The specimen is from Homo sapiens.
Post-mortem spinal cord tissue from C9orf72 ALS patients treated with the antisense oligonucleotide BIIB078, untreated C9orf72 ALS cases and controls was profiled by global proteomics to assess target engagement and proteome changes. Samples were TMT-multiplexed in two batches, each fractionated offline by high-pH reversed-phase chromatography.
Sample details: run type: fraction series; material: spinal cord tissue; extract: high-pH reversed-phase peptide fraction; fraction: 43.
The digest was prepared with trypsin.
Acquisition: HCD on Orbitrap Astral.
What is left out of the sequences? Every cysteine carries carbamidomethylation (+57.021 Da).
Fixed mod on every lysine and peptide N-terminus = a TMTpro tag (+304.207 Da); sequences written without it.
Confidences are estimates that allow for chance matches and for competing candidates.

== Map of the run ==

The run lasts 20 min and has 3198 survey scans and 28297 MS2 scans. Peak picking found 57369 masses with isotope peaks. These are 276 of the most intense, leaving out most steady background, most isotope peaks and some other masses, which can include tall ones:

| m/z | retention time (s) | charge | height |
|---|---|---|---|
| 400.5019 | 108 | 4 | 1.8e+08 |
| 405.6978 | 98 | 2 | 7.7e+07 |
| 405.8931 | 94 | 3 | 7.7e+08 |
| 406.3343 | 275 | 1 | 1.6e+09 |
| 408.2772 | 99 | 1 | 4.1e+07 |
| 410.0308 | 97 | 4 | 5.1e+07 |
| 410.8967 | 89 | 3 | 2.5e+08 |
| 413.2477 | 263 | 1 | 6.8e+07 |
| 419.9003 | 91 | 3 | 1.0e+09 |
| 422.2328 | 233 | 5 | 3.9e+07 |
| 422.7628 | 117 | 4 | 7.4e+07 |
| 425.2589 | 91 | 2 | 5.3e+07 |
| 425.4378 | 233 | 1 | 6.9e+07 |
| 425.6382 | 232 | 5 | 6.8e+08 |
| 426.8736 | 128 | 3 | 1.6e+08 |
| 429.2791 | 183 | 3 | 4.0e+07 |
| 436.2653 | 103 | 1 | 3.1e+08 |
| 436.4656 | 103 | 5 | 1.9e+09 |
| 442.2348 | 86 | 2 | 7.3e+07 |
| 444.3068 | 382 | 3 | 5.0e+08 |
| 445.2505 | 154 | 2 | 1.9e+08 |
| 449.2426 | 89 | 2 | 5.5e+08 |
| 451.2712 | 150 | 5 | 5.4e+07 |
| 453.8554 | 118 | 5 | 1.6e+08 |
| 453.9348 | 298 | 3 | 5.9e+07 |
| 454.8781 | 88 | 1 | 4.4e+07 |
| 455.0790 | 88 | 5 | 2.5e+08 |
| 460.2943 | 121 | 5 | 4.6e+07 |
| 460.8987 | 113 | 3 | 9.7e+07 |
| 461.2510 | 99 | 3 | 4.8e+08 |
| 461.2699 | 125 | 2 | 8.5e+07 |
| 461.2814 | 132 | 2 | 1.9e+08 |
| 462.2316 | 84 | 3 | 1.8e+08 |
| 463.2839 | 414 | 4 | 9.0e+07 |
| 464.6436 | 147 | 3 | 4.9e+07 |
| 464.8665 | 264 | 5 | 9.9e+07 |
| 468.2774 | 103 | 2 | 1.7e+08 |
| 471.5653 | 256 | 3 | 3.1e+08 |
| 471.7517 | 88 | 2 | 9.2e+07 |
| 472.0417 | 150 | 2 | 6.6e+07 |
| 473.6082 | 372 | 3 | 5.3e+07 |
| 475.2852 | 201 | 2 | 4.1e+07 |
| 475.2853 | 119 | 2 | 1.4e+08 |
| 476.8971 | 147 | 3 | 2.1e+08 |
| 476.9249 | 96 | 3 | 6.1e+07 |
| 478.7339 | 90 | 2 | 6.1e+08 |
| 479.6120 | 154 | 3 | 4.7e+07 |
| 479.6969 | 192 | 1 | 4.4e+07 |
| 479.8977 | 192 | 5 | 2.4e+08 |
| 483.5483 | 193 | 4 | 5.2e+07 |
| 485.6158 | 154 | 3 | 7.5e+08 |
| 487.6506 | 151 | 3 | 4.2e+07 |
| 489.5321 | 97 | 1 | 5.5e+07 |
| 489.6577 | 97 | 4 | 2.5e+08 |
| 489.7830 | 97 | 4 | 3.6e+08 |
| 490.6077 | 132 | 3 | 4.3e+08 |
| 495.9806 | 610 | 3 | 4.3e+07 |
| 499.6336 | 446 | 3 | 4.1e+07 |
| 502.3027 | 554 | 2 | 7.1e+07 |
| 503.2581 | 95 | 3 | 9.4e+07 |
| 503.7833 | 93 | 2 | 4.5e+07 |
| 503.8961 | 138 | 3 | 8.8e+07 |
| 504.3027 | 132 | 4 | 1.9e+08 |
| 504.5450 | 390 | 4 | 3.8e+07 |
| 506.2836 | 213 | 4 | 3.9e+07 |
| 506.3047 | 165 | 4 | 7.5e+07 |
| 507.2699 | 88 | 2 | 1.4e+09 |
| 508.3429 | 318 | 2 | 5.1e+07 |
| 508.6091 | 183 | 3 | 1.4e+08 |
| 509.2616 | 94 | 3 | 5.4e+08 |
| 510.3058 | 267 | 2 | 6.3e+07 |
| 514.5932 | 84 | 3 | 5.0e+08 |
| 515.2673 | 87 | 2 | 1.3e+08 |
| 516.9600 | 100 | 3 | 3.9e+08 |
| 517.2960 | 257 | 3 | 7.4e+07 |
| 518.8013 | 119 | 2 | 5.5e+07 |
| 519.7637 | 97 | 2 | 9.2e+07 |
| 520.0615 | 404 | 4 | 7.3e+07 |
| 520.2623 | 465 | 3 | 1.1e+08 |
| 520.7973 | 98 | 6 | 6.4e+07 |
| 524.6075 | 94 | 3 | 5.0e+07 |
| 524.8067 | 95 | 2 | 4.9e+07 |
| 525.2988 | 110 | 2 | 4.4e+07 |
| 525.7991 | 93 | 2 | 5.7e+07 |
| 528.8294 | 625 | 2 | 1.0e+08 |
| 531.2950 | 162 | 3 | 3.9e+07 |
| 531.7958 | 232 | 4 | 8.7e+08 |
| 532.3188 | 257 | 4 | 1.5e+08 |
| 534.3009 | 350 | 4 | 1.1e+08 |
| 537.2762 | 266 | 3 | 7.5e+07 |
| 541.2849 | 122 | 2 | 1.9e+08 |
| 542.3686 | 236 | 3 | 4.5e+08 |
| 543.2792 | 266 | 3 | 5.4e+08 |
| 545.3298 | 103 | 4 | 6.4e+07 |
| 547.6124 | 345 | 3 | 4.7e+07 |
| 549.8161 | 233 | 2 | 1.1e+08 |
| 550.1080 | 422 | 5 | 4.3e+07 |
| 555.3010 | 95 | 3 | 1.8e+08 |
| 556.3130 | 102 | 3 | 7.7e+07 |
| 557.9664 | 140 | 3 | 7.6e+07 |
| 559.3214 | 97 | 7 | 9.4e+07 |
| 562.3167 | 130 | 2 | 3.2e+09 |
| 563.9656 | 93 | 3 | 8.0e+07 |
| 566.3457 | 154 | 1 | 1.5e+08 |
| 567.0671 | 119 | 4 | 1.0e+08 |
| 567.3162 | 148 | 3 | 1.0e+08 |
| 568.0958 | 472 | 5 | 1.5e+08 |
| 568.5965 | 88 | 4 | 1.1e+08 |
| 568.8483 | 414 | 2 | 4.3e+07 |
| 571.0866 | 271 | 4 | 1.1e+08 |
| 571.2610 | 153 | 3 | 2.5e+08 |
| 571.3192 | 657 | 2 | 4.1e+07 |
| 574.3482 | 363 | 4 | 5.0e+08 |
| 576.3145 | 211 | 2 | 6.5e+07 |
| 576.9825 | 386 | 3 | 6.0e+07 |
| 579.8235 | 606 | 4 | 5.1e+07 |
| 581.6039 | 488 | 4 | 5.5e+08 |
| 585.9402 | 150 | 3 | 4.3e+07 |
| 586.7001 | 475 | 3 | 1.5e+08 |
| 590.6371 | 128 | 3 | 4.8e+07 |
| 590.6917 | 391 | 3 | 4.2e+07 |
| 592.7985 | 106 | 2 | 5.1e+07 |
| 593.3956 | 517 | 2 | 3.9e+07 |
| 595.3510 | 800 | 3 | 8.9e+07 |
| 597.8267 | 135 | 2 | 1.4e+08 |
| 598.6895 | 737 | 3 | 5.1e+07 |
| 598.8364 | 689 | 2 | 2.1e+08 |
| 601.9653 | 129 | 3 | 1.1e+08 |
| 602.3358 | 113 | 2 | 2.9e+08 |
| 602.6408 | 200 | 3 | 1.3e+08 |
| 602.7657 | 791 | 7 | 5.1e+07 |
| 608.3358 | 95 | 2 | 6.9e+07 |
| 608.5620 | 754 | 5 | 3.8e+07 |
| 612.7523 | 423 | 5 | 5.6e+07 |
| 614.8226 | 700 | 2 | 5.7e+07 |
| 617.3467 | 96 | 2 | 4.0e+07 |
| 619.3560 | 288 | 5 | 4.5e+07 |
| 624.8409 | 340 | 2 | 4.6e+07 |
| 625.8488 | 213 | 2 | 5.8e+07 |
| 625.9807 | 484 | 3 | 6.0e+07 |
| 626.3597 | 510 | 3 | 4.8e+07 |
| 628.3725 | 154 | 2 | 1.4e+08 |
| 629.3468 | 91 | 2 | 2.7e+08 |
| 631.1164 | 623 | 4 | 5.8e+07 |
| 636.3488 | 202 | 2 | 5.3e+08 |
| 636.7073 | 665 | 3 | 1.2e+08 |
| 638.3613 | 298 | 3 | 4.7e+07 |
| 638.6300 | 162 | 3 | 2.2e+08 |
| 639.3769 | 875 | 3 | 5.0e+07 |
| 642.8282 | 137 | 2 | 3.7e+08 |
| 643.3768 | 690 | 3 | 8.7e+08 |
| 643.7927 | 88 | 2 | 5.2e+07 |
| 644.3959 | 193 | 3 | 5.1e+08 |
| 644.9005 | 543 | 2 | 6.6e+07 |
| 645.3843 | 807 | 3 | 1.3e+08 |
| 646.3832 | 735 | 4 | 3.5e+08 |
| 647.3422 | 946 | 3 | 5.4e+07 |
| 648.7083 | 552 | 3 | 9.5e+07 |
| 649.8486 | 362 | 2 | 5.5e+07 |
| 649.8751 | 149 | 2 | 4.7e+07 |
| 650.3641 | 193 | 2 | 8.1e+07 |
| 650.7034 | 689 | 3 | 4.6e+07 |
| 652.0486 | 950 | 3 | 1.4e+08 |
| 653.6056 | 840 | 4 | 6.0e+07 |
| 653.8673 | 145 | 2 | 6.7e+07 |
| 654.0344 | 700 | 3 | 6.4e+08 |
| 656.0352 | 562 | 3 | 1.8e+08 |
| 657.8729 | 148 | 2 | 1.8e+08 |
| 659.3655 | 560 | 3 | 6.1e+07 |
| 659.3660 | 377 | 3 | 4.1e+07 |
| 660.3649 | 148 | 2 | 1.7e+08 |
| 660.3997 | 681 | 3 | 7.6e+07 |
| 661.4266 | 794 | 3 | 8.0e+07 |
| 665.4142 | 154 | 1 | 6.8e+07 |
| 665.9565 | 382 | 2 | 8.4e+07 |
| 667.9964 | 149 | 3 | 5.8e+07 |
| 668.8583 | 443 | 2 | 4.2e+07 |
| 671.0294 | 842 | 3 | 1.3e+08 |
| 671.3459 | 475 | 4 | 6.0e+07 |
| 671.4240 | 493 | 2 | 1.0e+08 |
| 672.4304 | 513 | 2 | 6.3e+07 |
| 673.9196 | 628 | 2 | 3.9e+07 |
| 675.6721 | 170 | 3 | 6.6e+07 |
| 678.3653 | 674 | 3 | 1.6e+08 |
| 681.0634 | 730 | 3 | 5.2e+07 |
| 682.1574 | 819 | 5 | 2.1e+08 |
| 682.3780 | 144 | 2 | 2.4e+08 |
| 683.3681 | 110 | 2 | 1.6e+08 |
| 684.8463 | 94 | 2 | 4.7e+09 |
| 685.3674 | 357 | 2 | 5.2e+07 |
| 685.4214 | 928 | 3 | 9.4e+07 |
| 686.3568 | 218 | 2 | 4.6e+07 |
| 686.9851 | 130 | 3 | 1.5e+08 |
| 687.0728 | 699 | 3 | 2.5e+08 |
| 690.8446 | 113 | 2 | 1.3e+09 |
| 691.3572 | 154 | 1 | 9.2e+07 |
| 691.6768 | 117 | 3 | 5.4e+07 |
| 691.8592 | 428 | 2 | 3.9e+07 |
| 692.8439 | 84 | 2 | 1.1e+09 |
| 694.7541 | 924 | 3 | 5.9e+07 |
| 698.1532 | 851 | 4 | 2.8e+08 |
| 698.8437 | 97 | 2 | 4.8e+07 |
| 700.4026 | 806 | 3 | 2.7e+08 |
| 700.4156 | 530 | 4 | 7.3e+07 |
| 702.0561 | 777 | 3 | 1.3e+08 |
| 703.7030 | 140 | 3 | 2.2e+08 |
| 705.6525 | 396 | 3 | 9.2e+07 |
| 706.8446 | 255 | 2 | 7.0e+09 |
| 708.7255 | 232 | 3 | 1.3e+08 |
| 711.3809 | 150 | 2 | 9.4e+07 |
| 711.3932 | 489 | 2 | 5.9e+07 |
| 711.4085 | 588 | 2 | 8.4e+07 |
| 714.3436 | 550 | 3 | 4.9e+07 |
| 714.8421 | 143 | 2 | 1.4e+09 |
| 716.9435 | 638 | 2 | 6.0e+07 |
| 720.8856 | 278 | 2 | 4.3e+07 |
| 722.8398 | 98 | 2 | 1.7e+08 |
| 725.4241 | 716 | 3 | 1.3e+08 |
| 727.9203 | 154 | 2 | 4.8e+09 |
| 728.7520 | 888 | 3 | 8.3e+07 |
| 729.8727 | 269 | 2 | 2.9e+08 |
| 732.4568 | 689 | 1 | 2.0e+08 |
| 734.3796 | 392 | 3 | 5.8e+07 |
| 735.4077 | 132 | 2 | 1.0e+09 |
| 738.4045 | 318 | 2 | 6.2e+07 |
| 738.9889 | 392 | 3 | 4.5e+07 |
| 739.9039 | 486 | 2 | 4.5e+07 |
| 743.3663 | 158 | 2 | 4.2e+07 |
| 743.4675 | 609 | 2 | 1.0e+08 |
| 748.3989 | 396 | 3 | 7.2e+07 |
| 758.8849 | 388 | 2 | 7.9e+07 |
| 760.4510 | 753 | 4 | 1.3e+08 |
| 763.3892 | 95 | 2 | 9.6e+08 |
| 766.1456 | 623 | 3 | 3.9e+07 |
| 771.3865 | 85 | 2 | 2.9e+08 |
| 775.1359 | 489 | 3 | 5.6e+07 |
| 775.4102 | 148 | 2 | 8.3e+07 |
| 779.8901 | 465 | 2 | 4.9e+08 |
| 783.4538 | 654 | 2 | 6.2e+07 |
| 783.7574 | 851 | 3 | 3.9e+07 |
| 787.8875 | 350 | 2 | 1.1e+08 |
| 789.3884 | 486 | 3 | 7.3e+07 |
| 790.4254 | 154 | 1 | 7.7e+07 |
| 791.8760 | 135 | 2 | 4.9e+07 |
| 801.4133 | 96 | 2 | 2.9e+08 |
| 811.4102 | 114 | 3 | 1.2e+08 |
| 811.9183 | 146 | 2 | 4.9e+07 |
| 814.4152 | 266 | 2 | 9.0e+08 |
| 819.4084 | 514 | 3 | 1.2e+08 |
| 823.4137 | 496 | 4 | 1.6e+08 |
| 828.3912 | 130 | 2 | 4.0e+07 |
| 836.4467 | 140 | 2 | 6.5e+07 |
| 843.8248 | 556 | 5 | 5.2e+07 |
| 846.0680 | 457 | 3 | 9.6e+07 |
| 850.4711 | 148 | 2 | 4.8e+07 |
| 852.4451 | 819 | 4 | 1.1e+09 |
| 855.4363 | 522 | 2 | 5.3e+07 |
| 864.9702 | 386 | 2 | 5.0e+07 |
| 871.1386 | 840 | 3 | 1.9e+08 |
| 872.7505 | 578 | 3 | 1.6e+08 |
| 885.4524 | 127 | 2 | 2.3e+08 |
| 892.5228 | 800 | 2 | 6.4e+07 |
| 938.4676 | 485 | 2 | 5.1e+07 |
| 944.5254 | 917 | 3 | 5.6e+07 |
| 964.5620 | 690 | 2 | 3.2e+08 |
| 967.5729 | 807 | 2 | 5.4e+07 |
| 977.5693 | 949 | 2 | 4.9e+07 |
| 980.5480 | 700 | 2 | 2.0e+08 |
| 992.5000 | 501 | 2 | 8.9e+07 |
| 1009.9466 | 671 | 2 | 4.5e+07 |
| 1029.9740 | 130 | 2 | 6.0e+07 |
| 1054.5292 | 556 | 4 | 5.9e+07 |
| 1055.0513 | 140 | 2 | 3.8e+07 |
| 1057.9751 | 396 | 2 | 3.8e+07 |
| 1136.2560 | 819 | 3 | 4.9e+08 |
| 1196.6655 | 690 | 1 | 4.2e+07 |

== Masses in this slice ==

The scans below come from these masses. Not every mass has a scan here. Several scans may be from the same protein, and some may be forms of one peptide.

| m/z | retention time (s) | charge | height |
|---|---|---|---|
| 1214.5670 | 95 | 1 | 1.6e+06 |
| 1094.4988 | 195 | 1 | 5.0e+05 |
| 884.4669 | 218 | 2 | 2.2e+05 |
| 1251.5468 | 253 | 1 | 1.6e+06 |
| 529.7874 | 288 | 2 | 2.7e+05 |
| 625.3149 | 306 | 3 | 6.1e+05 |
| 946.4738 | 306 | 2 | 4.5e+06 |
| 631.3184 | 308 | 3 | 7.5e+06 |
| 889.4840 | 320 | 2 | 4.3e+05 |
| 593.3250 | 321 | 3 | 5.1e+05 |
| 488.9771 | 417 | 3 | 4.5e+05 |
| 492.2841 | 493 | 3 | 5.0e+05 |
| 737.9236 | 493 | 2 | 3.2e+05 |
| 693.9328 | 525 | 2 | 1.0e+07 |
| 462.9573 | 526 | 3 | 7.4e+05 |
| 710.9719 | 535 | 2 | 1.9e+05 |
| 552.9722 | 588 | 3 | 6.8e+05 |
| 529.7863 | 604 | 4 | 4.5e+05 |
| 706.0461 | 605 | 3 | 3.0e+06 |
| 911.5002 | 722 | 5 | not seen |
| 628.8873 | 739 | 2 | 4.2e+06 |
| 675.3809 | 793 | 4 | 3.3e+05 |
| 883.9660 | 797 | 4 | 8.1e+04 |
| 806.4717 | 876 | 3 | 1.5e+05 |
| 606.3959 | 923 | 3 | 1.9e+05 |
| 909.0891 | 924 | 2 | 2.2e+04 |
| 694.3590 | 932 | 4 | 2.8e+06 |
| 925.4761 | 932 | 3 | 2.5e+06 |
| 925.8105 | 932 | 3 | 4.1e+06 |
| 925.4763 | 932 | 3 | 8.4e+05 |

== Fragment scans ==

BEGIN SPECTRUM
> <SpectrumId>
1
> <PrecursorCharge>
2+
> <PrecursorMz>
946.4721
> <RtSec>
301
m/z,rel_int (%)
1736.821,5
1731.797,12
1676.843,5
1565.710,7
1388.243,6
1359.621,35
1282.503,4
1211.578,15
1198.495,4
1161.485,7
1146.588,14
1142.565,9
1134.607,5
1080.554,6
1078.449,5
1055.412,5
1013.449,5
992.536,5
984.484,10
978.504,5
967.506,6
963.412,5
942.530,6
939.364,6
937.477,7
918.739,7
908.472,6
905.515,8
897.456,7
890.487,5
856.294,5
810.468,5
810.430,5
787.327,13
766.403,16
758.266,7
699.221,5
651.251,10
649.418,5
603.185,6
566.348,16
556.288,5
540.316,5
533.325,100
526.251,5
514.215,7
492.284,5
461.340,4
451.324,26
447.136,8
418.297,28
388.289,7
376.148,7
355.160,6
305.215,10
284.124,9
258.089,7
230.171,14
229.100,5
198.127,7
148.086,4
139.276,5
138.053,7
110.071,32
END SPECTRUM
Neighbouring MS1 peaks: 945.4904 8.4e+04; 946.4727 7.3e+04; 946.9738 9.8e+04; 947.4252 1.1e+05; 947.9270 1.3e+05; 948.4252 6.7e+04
Proposed peptide: LDPYDSSEDDK
Chance of being right: 0.99
Source protein: Septin-4 (SEPTIN4, O43236)
Fragment assignments: intact tag (305.215), b1 (418.297), internal SEDD (447.136), y1 (451.324), b2 (533.325), y2 (566.348), y4 (810.430), y5 (897.456), b5 (908.472), parent-H2O^2+ (937.477), y6 (984.484), b8 (1211.578), y9 (1359.621)

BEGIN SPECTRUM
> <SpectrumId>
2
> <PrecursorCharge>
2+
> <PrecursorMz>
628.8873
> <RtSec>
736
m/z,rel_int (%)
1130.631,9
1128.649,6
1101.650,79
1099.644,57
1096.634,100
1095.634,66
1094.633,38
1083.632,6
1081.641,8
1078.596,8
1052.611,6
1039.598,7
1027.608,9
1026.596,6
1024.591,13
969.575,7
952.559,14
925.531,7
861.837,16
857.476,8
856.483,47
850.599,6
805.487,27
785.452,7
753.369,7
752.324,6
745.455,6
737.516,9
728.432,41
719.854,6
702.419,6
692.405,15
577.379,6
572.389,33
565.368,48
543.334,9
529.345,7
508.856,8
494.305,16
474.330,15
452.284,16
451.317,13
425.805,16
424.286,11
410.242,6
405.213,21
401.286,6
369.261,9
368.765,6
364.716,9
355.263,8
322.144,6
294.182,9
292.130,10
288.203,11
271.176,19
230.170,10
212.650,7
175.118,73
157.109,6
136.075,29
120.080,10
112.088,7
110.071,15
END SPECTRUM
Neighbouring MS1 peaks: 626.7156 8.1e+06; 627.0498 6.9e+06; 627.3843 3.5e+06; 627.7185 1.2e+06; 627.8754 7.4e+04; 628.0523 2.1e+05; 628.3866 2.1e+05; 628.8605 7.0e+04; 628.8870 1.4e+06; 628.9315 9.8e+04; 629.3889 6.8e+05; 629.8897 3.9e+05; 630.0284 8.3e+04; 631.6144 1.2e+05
Proposed peptide: FLYQILR
Chance of being right: 0.80
Not ruled out: FLYQLLR (confidence 0.15)
Source protein: Mitogen-activated protein kinase 1 (MAPK1, P28482) (or a close relative)
Fragment assignments (first sequence): R-NH3 immonium (112.088), F immonium (120.080), Y immonium (136.075), y1-H2O (157.109), y1 (175.118), y2-NH3 (271.176), y2 (288.203), y3 (401.286), internal LYQ (405.213), a1 (424.286), b1 (452.284), y4 (529.345), b2 (565.368), y5 (692.405), b3 (728.432), y6 (805.487), b4 (856.483), b5-NH3 (952.559), b5 (969.575)

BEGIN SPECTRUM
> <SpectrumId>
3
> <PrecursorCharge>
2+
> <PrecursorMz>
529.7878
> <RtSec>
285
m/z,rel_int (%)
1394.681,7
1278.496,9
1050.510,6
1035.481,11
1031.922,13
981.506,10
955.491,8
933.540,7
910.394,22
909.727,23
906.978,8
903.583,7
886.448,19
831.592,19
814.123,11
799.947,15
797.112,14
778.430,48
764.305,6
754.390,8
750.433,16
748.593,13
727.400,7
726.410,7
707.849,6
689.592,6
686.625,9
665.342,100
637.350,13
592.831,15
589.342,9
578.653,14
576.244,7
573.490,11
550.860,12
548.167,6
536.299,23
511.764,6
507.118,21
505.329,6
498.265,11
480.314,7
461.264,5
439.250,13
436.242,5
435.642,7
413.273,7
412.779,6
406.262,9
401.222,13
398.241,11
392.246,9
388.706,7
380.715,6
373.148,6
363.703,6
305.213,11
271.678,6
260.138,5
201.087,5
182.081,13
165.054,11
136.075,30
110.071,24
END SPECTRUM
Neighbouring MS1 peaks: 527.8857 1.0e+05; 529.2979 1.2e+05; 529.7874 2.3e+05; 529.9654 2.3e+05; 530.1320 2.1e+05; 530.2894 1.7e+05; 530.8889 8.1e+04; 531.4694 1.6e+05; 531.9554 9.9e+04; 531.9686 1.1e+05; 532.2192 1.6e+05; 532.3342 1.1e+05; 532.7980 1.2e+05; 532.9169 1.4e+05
Proposed peptide: SSGEIVY
Chance of being right: 0.95
Source protein: Large ribosomal subunit protein eL20 (RPL18A, Q02543)
Fragment assignments: Y immonium (136.075), y1 (182.081), intact tag (305.213), b1 (392.246), b2-H2O (461.264), b3 (536.299), a4 (637.350), b4 (665.342), a5 (750.433), b5 (778.430)

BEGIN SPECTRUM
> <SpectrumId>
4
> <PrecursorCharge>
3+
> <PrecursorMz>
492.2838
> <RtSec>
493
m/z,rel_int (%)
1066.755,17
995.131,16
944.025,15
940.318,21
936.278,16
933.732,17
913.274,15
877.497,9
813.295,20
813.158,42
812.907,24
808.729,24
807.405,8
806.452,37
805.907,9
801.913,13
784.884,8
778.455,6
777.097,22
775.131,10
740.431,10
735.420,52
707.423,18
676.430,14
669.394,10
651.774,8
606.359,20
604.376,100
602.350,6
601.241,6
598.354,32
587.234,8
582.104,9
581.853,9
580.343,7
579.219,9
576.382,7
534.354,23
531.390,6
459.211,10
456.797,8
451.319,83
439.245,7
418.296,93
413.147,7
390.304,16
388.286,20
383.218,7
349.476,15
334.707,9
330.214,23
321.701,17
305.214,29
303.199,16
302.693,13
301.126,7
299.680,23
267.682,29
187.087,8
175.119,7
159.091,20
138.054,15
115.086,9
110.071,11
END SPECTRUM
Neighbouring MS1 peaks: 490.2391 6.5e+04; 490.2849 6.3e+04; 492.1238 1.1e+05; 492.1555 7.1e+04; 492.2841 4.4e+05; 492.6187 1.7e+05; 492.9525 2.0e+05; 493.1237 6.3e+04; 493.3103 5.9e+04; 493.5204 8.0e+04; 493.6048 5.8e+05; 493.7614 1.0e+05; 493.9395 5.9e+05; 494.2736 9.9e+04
Proposed peptide: LWMAAM[Oxidation]K
Chance of being right: 0.99
Source protein: Glutathione S-transferase omega-1 (GSTO1, P78417)
Fragment assignments: W immonium (159.091), y2-CH4SO^2+ (267.682), y2^2+ (299.680), intact tag (305.214), a1 (390.304), b1 (418.296), y1 (451.319), y2-CH4SO (534.354), a2 (576.382), y2-H2O (580.343), y2 (598.354), b2 (604.376), y3 (669.394), y4-CH4SO (676.430), a3 (707.423), b3 (735.420), y4 (740.431), a4 (778.455), b4 (806.452), b5 (877.497)

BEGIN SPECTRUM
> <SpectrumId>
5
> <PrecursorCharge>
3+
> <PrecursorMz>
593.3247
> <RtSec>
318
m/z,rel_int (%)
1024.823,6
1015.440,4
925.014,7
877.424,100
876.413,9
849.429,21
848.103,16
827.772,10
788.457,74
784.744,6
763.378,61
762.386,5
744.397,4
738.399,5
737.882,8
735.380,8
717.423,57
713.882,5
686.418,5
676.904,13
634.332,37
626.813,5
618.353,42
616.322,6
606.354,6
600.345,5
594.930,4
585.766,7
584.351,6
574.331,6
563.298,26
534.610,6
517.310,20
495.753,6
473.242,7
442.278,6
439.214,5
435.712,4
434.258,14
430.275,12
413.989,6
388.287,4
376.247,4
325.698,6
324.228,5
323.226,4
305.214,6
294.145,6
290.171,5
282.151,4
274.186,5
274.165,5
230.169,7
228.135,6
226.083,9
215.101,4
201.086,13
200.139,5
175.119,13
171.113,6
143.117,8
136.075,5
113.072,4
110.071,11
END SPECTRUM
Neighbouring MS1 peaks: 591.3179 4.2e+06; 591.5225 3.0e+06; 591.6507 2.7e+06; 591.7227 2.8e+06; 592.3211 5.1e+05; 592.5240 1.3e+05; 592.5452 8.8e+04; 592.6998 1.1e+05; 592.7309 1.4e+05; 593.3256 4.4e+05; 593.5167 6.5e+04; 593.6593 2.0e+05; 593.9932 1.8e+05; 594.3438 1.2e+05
Proposed peptide: EEAENIAVTSGVVR
Chance of being right: 0.99
Source protein: Gamma-synuclein (SNCG, O76070)
Fragment assignments: internal AV-CO (143.117), internal AV (171.113), y1 (175.119), internal NI-CO (200.139), internal EA (201.086), internal NI (228.135), y2 (274.186), intact tag (305.214), y4 (430.275), b1 (434.258), y9-H2O^2+ (442.278), y5 (517.310), b2 (563.298), y6-H2O (600.345), b3-H2O (616.322), y6 (618.353), b3 (634.332), y7 (717.423), a4 (735.380), b4 (763.378), y8 (788.457), a5 (849.429), b5 (877.424)

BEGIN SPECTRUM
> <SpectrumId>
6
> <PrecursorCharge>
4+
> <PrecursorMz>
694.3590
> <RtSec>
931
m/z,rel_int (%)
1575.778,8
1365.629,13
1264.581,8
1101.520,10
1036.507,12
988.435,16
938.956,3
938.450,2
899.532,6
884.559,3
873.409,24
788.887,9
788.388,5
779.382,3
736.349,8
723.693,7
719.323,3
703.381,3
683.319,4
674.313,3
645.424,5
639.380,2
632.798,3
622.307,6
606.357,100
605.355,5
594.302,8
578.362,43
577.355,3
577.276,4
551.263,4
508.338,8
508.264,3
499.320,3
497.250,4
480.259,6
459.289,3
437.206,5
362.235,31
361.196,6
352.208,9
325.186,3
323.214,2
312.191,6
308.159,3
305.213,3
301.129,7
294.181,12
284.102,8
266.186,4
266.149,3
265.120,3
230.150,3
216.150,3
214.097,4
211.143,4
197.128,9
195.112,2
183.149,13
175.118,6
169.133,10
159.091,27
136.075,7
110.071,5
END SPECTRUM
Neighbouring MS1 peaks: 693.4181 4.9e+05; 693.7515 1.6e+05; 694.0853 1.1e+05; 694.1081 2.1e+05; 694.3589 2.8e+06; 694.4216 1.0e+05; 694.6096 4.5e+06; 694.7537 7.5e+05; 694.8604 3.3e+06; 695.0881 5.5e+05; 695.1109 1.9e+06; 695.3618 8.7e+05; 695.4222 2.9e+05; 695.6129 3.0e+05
Proposed peptide: GPFPPVWNPITYLDHNNFWR
Chance of being right: 0.99
Source protein: Amine oxidase [flavin-containing] B (MAOB, P27338)
Fragment assignments: H immonium (110.071), Y immonium (136.075), W immonium (159.091), internal PV-CO (169.133), y1 (175.118), internal PI-CO (183.149), internal PP (195.112), internal PV (197.128), internal PI (211.143), internal TY (265.120), internal PPV (294.181), internal WN (301.129), intact tag (305.213), internal PIT (312.191), internal NPI (325.186), y2 (361.196), b1 (362.235), y6^2+ (437.206), b2 (459.289), internal PPVW (480.259), internal PVWN (497.250), y3 (508.264), y8^2+ (551.263), a3 (578.362), internal PPVWN (594.302), b3 (606.357), y4 (622.307), y9^2+ (632.798), y10-H2O^2+ (674.313), y10^2+ (683.319), y5-NH3 (719.323), y17^3+ (723.693), y5 (736.349), y12-H2O^2+ (779.382), y12^2+ (788.388), y12^2+ M+1 (788.887), y6 (873.409), b6 (899.532), y14^2+ (938.450), y14^2+ M+1 (938.956), y7 (988.435), y16^2+ (1036.507), y8 (1101.520), y9 (1264.581), y10 (1365.629), y12 (1575.778)

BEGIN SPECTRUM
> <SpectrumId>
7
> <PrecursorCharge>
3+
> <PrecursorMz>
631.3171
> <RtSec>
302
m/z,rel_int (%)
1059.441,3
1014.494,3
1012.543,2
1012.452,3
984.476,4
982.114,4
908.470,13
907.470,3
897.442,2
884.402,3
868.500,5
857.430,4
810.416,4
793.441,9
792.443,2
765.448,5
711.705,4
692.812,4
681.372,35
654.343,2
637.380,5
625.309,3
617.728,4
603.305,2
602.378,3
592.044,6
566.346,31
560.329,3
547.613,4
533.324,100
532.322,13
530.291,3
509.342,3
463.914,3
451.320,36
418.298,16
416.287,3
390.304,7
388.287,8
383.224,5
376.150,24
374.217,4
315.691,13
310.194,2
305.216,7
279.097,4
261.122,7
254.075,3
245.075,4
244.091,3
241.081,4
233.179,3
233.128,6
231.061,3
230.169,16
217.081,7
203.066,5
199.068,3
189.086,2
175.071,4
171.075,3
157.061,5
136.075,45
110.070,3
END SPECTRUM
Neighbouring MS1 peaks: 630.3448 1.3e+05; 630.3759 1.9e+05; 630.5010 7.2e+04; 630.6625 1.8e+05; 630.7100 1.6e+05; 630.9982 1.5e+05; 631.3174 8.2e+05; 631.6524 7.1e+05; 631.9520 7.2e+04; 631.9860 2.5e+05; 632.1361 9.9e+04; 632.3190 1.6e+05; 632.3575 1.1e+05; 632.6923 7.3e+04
Same neutral mass as scan 1, at another charge and at about the same time. Shared peaks include that scan's b1, b2, b5, y1, y2, y4, y5 and y6.
Proposed peptide: LDPYDSSEDDK
Chance of being right: 0.99
Source protein: Septin-4 (SEPTIN4, O43236)
Fragment assignments: Y immonium (136.075), internal SS-H2O (157.061), internal SS (175.071), internal SE-CO (189.086), internal DS (203.066), internal SE (217.081), internal DD (231.061), internal PY-CO (233.128), internal ED (245.075), internal PY (261.122), internal YD (279.097), intact tag (305.216), internal DPY (376.150), a1 (390.304), b1 (418.298), y1 (451.320), b2 (533.324), y2 (566.346), a3 (602.378), parent-H2O^3+ (625.309), y3 (681.372), a4 (765.448), b4 (793.441), y4 (810.416), y5 (897.442), b5 (908.470), y6 (984.476)

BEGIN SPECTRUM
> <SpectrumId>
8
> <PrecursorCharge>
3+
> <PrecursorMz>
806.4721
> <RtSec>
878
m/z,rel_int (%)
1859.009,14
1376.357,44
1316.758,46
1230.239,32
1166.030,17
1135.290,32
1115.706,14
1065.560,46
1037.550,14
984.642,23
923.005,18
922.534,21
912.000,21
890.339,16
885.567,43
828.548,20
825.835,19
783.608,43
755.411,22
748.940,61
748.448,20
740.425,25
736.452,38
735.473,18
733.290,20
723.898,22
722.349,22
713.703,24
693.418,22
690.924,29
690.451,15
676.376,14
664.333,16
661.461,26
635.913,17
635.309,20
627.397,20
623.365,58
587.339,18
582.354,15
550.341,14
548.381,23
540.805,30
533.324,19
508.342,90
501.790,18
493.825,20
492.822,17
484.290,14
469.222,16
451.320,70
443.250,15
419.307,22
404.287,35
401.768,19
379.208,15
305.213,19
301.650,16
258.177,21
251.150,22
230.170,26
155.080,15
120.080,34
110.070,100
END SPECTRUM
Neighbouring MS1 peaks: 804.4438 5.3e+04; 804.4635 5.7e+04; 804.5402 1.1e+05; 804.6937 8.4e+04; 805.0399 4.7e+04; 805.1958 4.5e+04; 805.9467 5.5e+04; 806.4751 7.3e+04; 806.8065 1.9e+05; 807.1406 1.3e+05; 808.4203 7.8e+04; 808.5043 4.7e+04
Proposed peptide: VVSVLTVLHQDWLN[Deamidated]GK
Chance of being right: 0.90
Source protein: Immunoglobulin gamma-1 heavy chain (P0DOX5) (or a close relative)
Fragment assignments: H immonium (110.070), intact tag (305.213), internal LHQ (379.208), b1 (404.287), y1 (451.320), y2 (508.342), y3 (623.365), b10^2+ (690.924), y4 (736.452), b11^2+ (748.448), b6-H2O (885.567), y5 (922.534), b7-H2O (984.642), y6 (1037.550)

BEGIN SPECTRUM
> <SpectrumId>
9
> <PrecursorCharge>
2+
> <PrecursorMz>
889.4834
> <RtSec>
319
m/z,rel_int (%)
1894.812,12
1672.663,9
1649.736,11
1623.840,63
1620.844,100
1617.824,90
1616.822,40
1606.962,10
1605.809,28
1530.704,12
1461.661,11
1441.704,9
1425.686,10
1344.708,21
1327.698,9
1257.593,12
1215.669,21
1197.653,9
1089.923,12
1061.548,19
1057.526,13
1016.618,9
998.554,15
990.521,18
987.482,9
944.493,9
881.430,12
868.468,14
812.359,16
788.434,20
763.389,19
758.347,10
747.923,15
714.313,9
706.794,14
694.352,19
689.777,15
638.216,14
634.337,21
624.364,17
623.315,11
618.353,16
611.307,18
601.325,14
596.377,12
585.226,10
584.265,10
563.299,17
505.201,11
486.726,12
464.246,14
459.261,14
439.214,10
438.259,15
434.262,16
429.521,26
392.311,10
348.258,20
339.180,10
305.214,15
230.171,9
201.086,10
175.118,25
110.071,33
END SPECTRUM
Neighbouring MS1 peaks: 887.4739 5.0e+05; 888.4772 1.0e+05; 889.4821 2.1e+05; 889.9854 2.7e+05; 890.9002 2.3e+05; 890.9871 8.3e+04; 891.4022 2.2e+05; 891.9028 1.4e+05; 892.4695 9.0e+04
The same neutral mass as scan 5, at another charge and at about the same time. Shared peaks include that scan's b1, b2, b3, b4, y1 and y6.
Proposed peptide: EEAENIAVTSGVVR
Chance of being right: 0.99
Source protein: Gamma-synuclein (SNCG, O76070)
Fragment assignments: y1 (175.118), intact tag (305.214), b1 (434.262), b2 (563.299), y6-NH3 (601.325), y6 (618.353), b3 (634.337), b4 (763.389), b6 (990.521), y10-NH3 (998.554), b7 (1061.548), y12-H2O (1197.653), y12 (1215.669), y13-NH3 (1327.698), y13 (1344.708)

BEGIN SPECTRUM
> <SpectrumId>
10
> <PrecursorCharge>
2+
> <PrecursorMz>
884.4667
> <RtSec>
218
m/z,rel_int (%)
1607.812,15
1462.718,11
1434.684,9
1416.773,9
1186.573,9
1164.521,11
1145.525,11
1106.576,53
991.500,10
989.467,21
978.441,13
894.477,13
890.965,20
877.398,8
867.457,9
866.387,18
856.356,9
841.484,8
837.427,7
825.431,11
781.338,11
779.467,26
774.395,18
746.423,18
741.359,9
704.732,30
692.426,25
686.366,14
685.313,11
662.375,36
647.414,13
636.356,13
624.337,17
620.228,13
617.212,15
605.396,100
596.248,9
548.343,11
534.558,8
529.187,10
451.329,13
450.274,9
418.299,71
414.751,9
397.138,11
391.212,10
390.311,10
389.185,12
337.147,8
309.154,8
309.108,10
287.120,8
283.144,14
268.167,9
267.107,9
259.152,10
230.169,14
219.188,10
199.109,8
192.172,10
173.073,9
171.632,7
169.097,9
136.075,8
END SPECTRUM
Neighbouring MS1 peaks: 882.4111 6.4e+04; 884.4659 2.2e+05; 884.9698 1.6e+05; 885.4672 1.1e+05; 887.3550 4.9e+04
Proposed peptide: LEDPDDSSPGK
Chance of being right: 0.99
Source protein: Raftlin-2 (RFTN2, Q52LD8)
Fragment assignments: a1 (390.311), b1 (418.299), y1 (451.329), y3 (605.396), b3 (662.375), y4 (692.426), y5 (779.467), y6 (894.477), b6 (989.467), y7-H2O (991.500), y8 (1106.576), b8-H2O (1145.525)

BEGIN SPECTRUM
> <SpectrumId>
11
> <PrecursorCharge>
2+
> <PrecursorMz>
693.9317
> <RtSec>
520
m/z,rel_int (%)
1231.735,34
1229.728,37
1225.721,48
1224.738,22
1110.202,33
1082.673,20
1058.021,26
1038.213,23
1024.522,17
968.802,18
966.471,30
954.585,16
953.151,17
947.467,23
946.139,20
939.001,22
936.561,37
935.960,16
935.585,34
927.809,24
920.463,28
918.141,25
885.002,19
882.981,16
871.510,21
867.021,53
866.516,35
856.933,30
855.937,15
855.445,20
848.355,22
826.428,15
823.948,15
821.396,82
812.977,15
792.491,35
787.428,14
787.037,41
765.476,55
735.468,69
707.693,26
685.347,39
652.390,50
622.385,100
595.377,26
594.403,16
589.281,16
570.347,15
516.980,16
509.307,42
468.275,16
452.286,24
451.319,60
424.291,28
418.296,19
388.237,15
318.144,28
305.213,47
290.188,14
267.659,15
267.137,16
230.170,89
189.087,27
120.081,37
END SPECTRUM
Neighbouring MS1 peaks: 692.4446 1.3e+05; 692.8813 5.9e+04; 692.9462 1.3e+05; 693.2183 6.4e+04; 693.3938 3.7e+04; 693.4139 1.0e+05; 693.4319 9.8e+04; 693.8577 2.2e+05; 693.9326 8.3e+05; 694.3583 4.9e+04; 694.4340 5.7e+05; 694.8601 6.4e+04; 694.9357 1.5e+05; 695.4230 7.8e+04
Proposed peptide: FGLLGGSK
Chance of being right: 0.98
Source protein: 1-acyl-sn-glycerol-3-phosphate acyltransferase delta (AGPAT4, Q9NRZ5)
Fragment assignments: F immonium (120.081), intact tag (305.213), a1 (424.291), y1 (451.319), b1 (452.286), b2 (509.307), a3 (594.403), y3 (595.377), b3 (622.385), y4 (652.390), b4 (735.468), y5 (765.476), b5 (792.491), y7 (935.585), b7 (936.561)

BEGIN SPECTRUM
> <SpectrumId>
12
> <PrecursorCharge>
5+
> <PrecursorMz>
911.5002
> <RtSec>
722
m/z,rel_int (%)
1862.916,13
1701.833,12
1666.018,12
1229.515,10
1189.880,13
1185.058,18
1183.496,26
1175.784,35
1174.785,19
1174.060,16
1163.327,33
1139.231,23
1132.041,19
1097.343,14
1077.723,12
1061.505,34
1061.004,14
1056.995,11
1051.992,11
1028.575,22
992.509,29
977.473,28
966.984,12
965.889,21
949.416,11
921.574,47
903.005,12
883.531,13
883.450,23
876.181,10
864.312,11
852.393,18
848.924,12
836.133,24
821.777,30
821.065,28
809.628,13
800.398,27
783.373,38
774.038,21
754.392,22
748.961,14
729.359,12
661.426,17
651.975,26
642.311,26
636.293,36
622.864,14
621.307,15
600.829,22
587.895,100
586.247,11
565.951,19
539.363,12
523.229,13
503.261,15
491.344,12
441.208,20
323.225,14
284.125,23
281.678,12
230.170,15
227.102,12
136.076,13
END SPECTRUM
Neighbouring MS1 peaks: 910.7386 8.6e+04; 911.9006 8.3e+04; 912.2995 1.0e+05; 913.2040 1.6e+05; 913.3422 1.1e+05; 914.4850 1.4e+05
Proposed peptide: SCDKTHTCPPCPAPELLGGPSVFLFPPKPK selected as M+2
Chance of being right: 0.60
Source protein: Immunoglobulin gamma-1 heavy chain (P0DOX5) (or a close relative), if the peptide is right
Fragment assignments: y4^2+ (539.363), b9^3+ (565.951), y5^2+ (587.895), b5^2+ (600.829), y6^2+ (661.426), b13-H2O^2+ (1051.992), b13^2+ (1061.004), b13^2+ M+1 (1061.505), y4 (1077.723), b15^2+ (1174.060), y5 (1174.785), y5 M+1 (1175.784)

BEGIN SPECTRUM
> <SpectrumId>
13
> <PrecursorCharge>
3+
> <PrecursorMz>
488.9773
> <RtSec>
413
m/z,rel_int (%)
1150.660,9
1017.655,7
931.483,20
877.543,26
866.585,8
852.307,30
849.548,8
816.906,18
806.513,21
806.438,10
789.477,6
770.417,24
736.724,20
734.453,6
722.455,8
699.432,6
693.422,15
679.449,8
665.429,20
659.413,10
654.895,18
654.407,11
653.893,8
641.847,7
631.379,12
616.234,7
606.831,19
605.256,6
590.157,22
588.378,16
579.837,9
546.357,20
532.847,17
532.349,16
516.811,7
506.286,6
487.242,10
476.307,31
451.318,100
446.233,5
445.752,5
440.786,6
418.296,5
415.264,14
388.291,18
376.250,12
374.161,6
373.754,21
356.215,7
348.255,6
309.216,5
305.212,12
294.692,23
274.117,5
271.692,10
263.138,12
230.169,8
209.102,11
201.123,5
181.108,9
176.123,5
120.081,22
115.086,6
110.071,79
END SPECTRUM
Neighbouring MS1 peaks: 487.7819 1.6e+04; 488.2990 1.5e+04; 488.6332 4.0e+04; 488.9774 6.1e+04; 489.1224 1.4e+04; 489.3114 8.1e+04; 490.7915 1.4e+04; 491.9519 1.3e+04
Proposed peptide: ALGFLAHK
Chance of being right: 0.99
Source protein: Amine oxidase [flavin-containing] B (MAOB, P27338)
Fragment assignments: H immonium (110.071), F immonium (120.081), y2^2+ (294.692), intact tag (305.212), a1 (348.255), b1 (376.250), y1 (451.318), b3 (546.357), y2 (588.378), y3 (659.413), a4 (665.429), b4 (693.422), b5 (806.513), a6 (849.548), b6 (877.543)

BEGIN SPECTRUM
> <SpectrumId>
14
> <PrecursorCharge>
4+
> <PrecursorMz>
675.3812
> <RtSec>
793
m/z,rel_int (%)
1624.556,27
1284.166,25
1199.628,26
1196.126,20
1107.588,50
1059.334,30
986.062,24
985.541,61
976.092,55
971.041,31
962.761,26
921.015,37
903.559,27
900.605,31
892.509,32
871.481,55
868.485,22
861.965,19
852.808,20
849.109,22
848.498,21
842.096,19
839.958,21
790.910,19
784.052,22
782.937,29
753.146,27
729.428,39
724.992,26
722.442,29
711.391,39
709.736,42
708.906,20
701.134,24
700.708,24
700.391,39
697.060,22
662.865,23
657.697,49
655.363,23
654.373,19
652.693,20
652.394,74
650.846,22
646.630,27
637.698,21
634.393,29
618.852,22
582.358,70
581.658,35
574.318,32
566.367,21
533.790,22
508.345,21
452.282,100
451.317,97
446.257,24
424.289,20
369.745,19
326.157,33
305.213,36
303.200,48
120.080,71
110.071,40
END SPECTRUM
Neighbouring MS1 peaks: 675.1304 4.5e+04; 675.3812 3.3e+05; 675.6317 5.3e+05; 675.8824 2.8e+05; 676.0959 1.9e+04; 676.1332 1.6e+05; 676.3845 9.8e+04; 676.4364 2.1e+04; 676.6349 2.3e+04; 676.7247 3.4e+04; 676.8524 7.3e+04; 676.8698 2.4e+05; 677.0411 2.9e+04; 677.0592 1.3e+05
Proposed peptide: FISPFGHGLRPLDVEFMK
Chance of being right: 0.99
Source protein: Septin-4 (SEPTIN4, O43236)
Fragment assignments: H immonium (110.071), F immonium (120.080), intact tag (305.213), a1 (424.289), y1 (451.317), b1 (452.282), b8^2+ (574.318), y2 (582.358), b3-H2O (634.393), b3 (652.394), b10-NH3^2+ (700.391), b10^2+ (708.906), y9-NH3^2+ (711.391), y3 (729.428), b13^2+ (871.481), b14^2+ (921.015), b15^2+ (985.541)

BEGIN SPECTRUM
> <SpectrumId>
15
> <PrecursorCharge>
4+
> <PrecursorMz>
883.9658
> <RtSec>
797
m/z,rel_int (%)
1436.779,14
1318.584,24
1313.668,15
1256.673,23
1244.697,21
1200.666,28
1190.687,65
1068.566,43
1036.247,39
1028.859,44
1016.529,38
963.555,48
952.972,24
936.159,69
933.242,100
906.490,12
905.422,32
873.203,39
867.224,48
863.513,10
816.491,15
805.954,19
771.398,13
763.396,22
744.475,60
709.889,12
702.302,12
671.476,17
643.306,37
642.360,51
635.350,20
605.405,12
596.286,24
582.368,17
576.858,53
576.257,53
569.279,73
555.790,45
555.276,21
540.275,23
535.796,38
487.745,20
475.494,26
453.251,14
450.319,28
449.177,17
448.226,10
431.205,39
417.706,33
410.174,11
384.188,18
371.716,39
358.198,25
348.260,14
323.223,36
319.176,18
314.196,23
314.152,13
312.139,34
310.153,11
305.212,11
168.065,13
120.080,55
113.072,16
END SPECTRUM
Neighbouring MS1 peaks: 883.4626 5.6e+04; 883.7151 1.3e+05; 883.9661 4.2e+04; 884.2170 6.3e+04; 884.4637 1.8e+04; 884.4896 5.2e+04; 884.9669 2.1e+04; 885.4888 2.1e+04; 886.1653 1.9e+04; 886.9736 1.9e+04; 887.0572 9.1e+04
Proposed peptide: VHCCLYFISPFGHGLRPLDVEFMK selected as M+2
Chance of being right: 0.45
Source protein: Septin-4 (SEPTIN4, O43236), if the peptide is right
Fragment assignments: F immonium (120.080), intact tag (305.212), b4^2+ (431.205), b5^2+ (487.745), b6^2+ (569.279), y2 (582.368), b13-H2O^2+ (952.972)

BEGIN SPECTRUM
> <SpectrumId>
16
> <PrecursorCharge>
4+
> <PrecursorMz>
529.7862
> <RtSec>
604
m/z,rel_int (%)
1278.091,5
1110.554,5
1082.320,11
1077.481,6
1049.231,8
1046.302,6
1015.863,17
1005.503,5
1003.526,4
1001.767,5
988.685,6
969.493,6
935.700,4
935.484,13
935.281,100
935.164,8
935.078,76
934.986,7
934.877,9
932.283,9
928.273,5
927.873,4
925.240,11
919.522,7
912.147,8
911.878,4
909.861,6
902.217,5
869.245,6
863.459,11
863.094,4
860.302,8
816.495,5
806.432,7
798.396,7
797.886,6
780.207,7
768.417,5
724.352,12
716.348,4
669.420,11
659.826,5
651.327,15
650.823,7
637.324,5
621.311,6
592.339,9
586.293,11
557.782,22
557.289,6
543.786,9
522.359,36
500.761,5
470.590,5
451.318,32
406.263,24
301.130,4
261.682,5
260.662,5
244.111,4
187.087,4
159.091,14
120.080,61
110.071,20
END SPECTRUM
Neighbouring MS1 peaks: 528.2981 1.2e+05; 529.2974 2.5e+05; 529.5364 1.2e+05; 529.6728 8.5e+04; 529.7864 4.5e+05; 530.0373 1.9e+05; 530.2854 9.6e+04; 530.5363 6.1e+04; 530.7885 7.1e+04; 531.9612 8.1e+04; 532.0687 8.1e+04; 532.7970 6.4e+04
Proposed peptide: TWPSSHNWFFAK
Chance of being right: 0.99
Source protein: Protein CREG1 (CREG1, O75629)
Fragment assignments: H immonium (110.071), F immonium (120.080), W immonium (159.091), y2^2+ (261.682), b1 (406.263), y1 (451.318), b6^2+ (500.761), y2 (522.359), b7^2+ (557.782), b2 (592.339), b8^2+ (650.823), y3 (669.420), b9^2+ (724.352), b10^2+ (797.886), y4 (816.495), b5 (863.459)

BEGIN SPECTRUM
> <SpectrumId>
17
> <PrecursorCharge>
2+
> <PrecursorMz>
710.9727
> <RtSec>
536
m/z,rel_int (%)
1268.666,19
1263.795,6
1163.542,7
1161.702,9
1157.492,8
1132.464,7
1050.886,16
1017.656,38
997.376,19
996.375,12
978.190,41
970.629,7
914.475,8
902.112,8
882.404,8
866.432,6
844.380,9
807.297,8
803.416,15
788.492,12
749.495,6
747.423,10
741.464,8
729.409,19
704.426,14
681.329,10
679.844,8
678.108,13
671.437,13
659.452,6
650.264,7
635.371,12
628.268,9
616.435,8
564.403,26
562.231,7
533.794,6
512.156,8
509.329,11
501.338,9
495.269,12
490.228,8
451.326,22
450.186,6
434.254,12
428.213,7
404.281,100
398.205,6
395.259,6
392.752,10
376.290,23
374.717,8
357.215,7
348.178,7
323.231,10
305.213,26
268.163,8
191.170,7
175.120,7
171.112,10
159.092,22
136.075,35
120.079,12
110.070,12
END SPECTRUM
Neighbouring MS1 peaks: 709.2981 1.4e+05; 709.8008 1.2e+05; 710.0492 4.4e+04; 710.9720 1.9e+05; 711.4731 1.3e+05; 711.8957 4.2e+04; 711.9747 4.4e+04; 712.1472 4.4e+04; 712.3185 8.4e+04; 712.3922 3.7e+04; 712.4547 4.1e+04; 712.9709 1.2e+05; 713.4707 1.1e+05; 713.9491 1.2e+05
Proposed peptide: VPLGSVIK
Chance of being right: 0.55
Source protein: Amine oxidase [flavin-containing] B (MAOB, P27338), if the peptide is right
Fragment assignments: internal PLG (268.163), intact tag (305.213), internal LGSV (357.215), a1 (376.290), y5-H2O^2+ (395.259), b1 (404.281), y1 (451.326), b2 (501.338), y7^2+ (509.329), y2 (564.403), b4 (671.437), b7 (970.629), y7 (1017.656)

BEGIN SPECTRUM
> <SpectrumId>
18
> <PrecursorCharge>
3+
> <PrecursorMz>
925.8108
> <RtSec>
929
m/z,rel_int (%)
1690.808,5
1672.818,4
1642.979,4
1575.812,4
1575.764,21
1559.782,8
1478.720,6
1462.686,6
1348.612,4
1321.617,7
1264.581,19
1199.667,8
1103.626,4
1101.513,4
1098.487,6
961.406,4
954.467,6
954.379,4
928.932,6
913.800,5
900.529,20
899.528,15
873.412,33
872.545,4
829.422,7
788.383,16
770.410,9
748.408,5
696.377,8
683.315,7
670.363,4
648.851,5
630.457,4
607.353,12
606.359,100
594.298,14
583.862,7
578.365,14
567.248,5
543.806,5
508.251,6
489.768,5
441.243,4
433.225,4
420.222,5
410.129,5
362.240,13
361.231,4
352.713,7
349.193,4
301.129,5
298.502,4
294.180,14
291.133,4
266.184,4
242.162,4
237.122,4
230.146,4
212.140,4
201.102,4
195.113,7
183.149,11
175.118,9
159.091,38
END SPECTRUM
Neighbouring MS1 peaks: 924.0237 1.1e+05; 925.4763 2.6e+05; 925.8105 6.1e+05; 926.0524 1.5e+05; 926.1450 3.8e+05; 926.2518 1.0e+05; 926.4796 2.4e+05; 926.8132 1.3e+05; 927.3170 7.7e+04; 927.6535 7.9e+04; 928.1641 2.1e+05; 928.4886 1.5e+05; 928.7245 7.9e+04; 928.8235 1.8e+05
Proposed peptide: GPFPPVWNPITYLDHNNFWR selected as M+1
Chance of being right: 0.99
Source protein: Amine oxidase [flavin-containing] B (MAOB, P27338)
Fragment assignments: W immonium (159.091), y1 (175.118), internal PP (195.113), internal PPV (294.180), internal WN (301.129), b1 (362.240), a3 (578.365), internal PPVWN (594.298), b3 (606.359), y10^2+ (683.315), y12^2+ (788.383), y6 (873.412), b6 (899.528), b6 M+1 (900.529), y8 (1101.513), b8 (1199.667), y9 (1264.581), y10-NH3 (1348.612), y11 (1478.720), y12 (1575.764), y13-NH3 (1672.818)

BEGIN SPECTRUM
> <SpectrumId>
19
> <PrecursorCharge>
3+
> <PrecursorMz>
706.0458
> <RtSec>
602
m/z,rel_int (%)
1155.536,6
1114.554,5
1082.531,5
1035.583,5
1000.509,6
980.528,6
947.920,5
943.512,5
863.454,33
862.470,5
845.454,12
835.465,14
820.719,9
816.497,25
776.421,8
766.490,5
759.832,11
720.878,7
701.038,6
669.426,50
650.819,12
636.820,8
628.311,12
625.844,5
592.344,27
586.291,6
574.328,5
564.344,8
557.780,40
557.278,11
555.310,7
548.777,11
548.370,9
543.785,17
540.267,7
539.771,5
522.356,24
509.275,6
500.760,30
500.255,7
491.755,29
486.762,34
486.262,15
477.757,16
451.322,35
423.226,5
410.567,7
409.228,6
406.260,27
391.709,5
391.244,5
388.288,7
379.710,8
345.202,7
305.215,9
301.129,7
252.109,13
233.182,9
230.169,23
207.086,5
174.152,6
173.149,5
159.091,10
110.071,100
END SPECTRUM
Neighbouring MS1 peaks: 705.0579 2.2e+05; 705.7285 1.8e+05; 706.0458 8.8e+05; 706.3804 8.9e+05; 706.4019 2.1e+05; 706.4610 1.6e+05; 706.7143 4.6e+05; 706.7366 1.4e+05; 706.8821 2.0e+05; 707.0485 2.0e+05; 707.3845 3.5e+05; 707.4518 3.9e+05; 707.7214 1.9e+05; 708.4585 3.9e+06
The same neutral mass as scan 16, at another charge and at about the same time. Shared peaks include that scan's b5, b6^2+, b7^2+, b8^2+, y1, y2, y3 and y4.
Proposed peptide: TWPSSHNWFFAK
Chance of being right: 0.99
Source protein: Protein CREG1 (CREG1, O75629)
Fragment assignments: H immonium (110.071), W immonium (159.091), internal HN (252.109), internal NW (301.129), intact tag (305.215), b1 (406.260), y1 (451.322), b6-H2O^2+ (491.755), b6^2+ (500.760), y2 (522.356), b7-H2O^2+ (548.777), b7^2+ (557.780), a2 (564.344), b2-H2O (574.328), b2 (592.344), b8^2+ (650.819), y3 (669.426), b4 (776.421), y4 (816.497), a5 (835.465), b5-H2O (845.454), b5 (863.454), b6 (1000.509), b7 (1114.554)

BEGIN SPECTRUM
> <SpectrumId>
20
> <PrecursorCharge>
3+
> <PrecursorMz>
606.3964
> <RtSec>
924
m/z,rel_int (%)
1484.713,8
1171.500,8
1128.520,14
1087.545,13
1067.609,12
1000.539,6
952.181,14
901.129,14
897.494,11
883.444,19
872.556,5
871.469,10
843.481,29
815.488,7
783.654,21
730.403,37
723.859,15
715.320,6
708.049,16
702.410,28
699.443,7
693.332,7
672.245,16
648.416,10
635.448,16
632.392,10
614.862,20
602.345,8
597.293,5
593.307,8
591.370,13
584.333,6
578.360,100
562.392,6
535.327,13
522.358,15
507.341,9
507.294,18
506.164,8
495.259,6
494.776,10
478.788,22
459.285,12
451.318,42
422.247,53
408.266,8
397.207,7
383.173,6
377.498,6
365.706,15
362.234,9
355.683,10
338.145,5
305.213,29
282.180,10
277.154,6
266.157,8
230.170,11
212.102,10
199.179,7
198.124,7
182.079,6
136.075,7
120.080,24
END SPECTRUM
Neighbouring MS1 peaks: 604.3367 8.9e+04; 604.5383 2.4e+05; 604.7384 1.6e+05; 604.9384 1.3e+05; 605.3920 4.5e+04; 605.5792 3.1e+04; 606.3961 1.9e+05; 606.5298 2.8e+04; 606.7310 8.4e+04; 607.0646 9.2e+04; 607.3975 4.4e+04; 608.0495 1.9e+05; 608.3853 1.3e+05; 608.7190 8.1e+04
Proposed peptide: EPAQLLLLLAK
Chance of being right: 0.99
Source protein: Centrosome-associated protein CEP250 (CEP250, Q9BV73)
Fragment assignments: intact tag (305.213), y1 (451.318), y2 (522.358), b3-H2O (584.333), b3 (602.345), y3 (635.448), a4 (702.410), b4 (730.403), a5 (815.488), b5 (843.481)

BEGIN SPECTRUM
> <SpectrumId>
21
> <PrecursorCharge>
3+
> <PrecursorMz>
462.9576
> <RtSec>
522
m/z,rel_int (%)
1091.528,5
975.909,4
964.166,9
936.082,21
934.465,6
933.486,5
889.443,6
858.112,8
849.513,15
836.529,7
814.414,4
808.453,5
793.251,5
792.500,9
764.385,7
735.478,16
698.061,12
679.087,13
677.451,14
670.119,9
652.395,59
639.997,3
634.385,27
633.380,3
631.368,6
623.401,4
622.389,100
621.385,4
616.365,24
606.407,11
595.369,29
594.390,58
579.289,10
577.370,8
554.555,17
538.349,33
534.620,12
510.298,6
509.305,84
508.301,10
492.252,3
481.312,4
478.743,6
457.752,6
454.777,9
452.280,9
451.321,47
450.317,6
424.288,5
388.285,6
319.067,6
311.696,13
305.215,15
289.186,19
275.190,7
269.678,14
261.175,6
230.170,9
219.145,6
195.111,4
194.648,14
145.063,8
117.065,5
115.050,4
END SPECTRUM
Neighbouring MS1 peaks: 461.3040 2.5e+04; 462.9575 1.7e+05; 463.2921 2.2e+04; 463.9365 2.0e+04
Same neutral mass as scan 11, in a different charge state and at about the same time. The peaks in common include scan 11's b1, b2, b3, b4, b5, y1, y3 and y4.
Proposed peptide: FGLLGGSK
Chance of being right: 0.99
Source protein: 1-acyl-sn-glycerol-3-phosphate acyltransferase delta (AGPAT4, Q9NRZ5)
Fragment assignments: internal GG (115.050), y2^2+ (269.678), y3-H2O^2+ (289.186), intact tag (305.215), a1 (424.288), y1 (451.321), b1 (452.280), a2 (481.312), b2 (509.305), y2 (538.349), y3-H2O (577.370), a3 (594.390), y3 (595.369), b3 (622.389), y4-H2O (634.385), y4 (652.395), b4 (735.478), b5 (792.500), b6 (849.513)

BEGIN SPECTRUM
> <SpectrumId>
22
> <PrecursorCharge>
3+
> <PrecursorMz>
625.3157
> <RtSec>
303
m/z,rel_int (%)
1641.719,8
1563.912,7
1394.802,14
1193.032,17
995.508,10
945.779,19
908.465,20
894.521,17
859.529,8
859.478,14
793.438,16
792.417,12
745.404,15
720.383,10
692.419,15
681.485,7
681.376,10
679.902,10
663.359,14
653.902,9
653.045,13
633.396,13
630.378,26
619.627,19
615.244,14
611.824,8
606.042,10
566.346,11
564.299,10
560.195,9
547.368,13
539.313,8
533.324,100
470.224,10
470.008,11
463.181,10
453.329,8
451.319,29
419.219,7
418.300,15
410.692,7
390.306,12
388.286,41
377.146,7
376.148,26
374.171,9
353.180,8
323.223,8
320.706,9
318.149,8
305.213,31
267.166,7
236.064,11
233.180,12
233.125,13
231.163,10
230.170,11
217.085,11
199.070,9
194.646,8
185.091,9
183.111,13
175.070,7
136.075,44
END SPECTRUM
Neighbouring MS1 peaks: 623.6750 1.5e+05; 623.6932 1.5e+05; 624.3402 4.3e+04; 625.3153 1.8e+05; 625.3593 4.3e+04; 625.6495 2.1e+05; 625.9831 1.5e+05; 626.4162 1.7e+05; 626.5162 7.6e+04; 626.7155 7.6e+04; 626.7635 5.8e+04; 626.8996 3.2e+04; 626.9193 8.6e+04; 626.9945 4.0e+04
Proposed peptide: none found

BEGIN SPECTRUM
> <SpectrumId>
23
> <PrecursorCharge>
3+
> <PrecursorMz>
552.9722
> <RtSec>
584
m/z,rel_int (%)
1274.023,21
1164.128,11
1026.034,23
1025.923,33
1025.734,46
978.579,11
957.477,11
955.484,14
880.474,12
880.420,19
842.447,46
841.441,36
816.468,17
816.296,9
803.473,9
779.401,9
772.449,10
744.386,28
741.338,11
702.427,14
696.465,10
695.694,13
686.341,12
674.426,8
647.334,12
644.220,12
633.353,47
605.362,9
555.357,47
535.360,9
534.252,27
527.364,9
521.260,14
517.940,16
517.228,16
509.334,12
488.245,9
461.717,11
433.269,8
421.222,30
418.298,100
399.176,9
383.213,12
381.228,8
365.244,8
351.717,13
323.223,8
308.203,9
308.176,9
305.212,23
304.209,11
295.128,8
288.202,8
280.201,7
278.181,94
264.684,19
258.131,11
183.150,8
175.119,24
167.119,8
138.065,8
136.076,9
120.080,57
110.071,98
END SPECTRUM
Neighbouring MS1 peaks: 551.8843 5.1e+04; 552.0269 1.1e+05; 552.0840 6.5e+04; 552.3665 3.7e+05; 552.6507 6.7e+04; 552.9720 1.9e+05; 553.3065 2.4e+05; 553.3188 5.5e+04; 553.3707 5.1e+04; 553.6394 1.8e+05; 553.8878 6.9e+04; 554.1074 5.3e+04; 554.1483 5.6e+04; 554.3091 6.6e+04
Proposed peptide: IHFNPPLPMMR
Chance of being right: 0.99
Source protein: Amine oxidase [flavin-containing] B (MAOB, P27338)
Fragment assignments: H immonium (110.071), F immonium (120.080), y1 (175.119), b2^2+ (278.181), intact tag (305.212), b3^2+ (351.717), internal HFN (399.176), b1 (418.298), y7^2+ (421.222), y4-NH3 (517.228), a2 (527.364), y4 (534.252), b2 (555.357), y5 (647.334), a3 (674.426), b3 (702.427), y6 (744.386), b4 (816.468), y7 (841.441), y8 (955.484)

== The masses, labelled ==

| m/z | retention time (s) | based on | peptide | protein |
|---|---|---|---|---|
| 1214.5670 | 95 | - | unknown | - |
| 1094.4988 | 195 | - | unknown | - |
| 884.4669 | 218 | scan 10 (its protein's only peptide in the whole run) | LEDPDDSSPGK | RFTN2 (rests on one peptide) |
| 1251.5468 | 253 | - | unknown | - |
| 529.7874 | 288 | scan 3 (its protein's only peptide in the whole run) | SSGEIVY | RPL18A (rests on one peptide) |
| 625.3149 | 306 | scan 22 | unknown | - |
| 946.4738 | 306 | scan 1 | LDPYDSSEDDK | SEPTIN4 |
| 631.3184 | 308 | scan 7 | LDPYDSSEDDK | SEPTIN4 |
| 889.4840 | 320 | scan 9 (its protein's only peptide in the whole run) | EEAENIAVTSGVVR | SNCG (rests on one peptide) |
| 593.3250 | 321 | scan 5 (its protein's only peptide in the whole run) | EEAENIAVTSGVVR | SNCG (rests on one peptide) |
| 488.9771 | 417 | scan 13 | ALGFLAHK | MAOB |
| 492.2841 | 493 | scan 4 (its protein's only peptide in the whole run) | LWMAAM[Oxidation]K | GSTO1 (rests on one peptide) |
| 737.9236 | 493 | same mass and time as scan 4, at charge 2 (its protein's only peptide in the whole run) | LWMAAM[Oxidation]K | GSTO1 (rests on one peptide) |
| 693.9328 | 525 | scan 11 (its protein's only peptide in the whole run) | FGLLGGSK | AGPAT4 (rests on one peptide) |
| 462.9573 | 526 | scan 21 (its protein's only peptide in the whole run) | FGLLGGSK | AGPAT4 (rests on one peptide) |
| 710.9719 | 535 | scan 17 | VPLGSVIK (uncertain) | MAOB, if the peptide is right |
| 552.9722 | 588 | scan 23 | IHFNPPLPMMR | MAOB |
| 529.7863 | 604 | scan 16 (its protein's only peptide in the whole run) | TWPSSHNWFFAK | CREG1 (rests on one peptide) |
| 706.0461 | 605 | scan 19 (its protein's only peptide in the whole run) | TWPSSHNWFFAK | CREG1 (rests on one peptide) |
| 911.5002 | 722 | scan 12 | SCDKTHTCPPCPAPELLGGPSVFLFPPKPK selected as M+2 (uncertain) | Immunoglobulin gamma-1 heavy chain (P0DOX5) (or a close relative), if the peptide is right |
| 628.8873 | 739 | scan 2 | FLYQILR (I or L uncertain) | MAPK1 (or a close relative) |
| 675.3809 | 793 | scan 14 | FISPFGHGLRPLDVEFMK | SEPTIN4 |
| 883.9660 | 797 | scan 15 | VHCCLYFISPFGHGLRPLDVEFMK selected as M+2 (only a guess) | SEPTIN4, if the peptide is right |
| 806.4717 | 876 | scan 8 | VVSVLTVLHQDWLN[Deamidated]GK | Immunoglobulin gamma-1 heavy chain (P0DOX5) (or a close relative) |
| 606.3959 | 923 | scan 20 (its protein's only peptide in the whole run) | EPAQLLLLLAK | CEP250 (rests on one peptide) |
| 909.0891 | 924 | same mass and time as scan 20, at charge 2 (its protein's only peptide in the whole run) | EPAQLLLLLAK | CEP250 (rests on one peptide) |
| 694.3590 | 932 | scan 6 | GPFPPVWNPITYLDHNNFWR | MAOB |
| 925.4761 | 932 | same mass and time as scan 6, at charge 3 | GPFPPVWNPITYLDHNNFWR | MAOB |
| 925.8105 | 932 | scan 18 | GPFPPVWNPITYLDHNNFWR selected as M+1 | MAOB |
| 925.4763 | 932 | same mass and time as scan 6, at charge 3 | GPFPPVWNPITYLDHNNFWR | MAOB |

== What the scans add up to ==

- Scans 1, 7 and 14: 2 peptides of Septin-4 (SEPTIN4, O43236). These scans cover residues 112-122 and 259-276 of its 478 residues. Scan 15 may belong here too.
- Scans 6, 13, 18 and 23: 3 peptides of Amine oxidase [flavin-containing] B (MAOB, P27338). These scans cover residues 101-120, 272-282 and 506-513 of its 520 residues. Scan 17 may belong here too.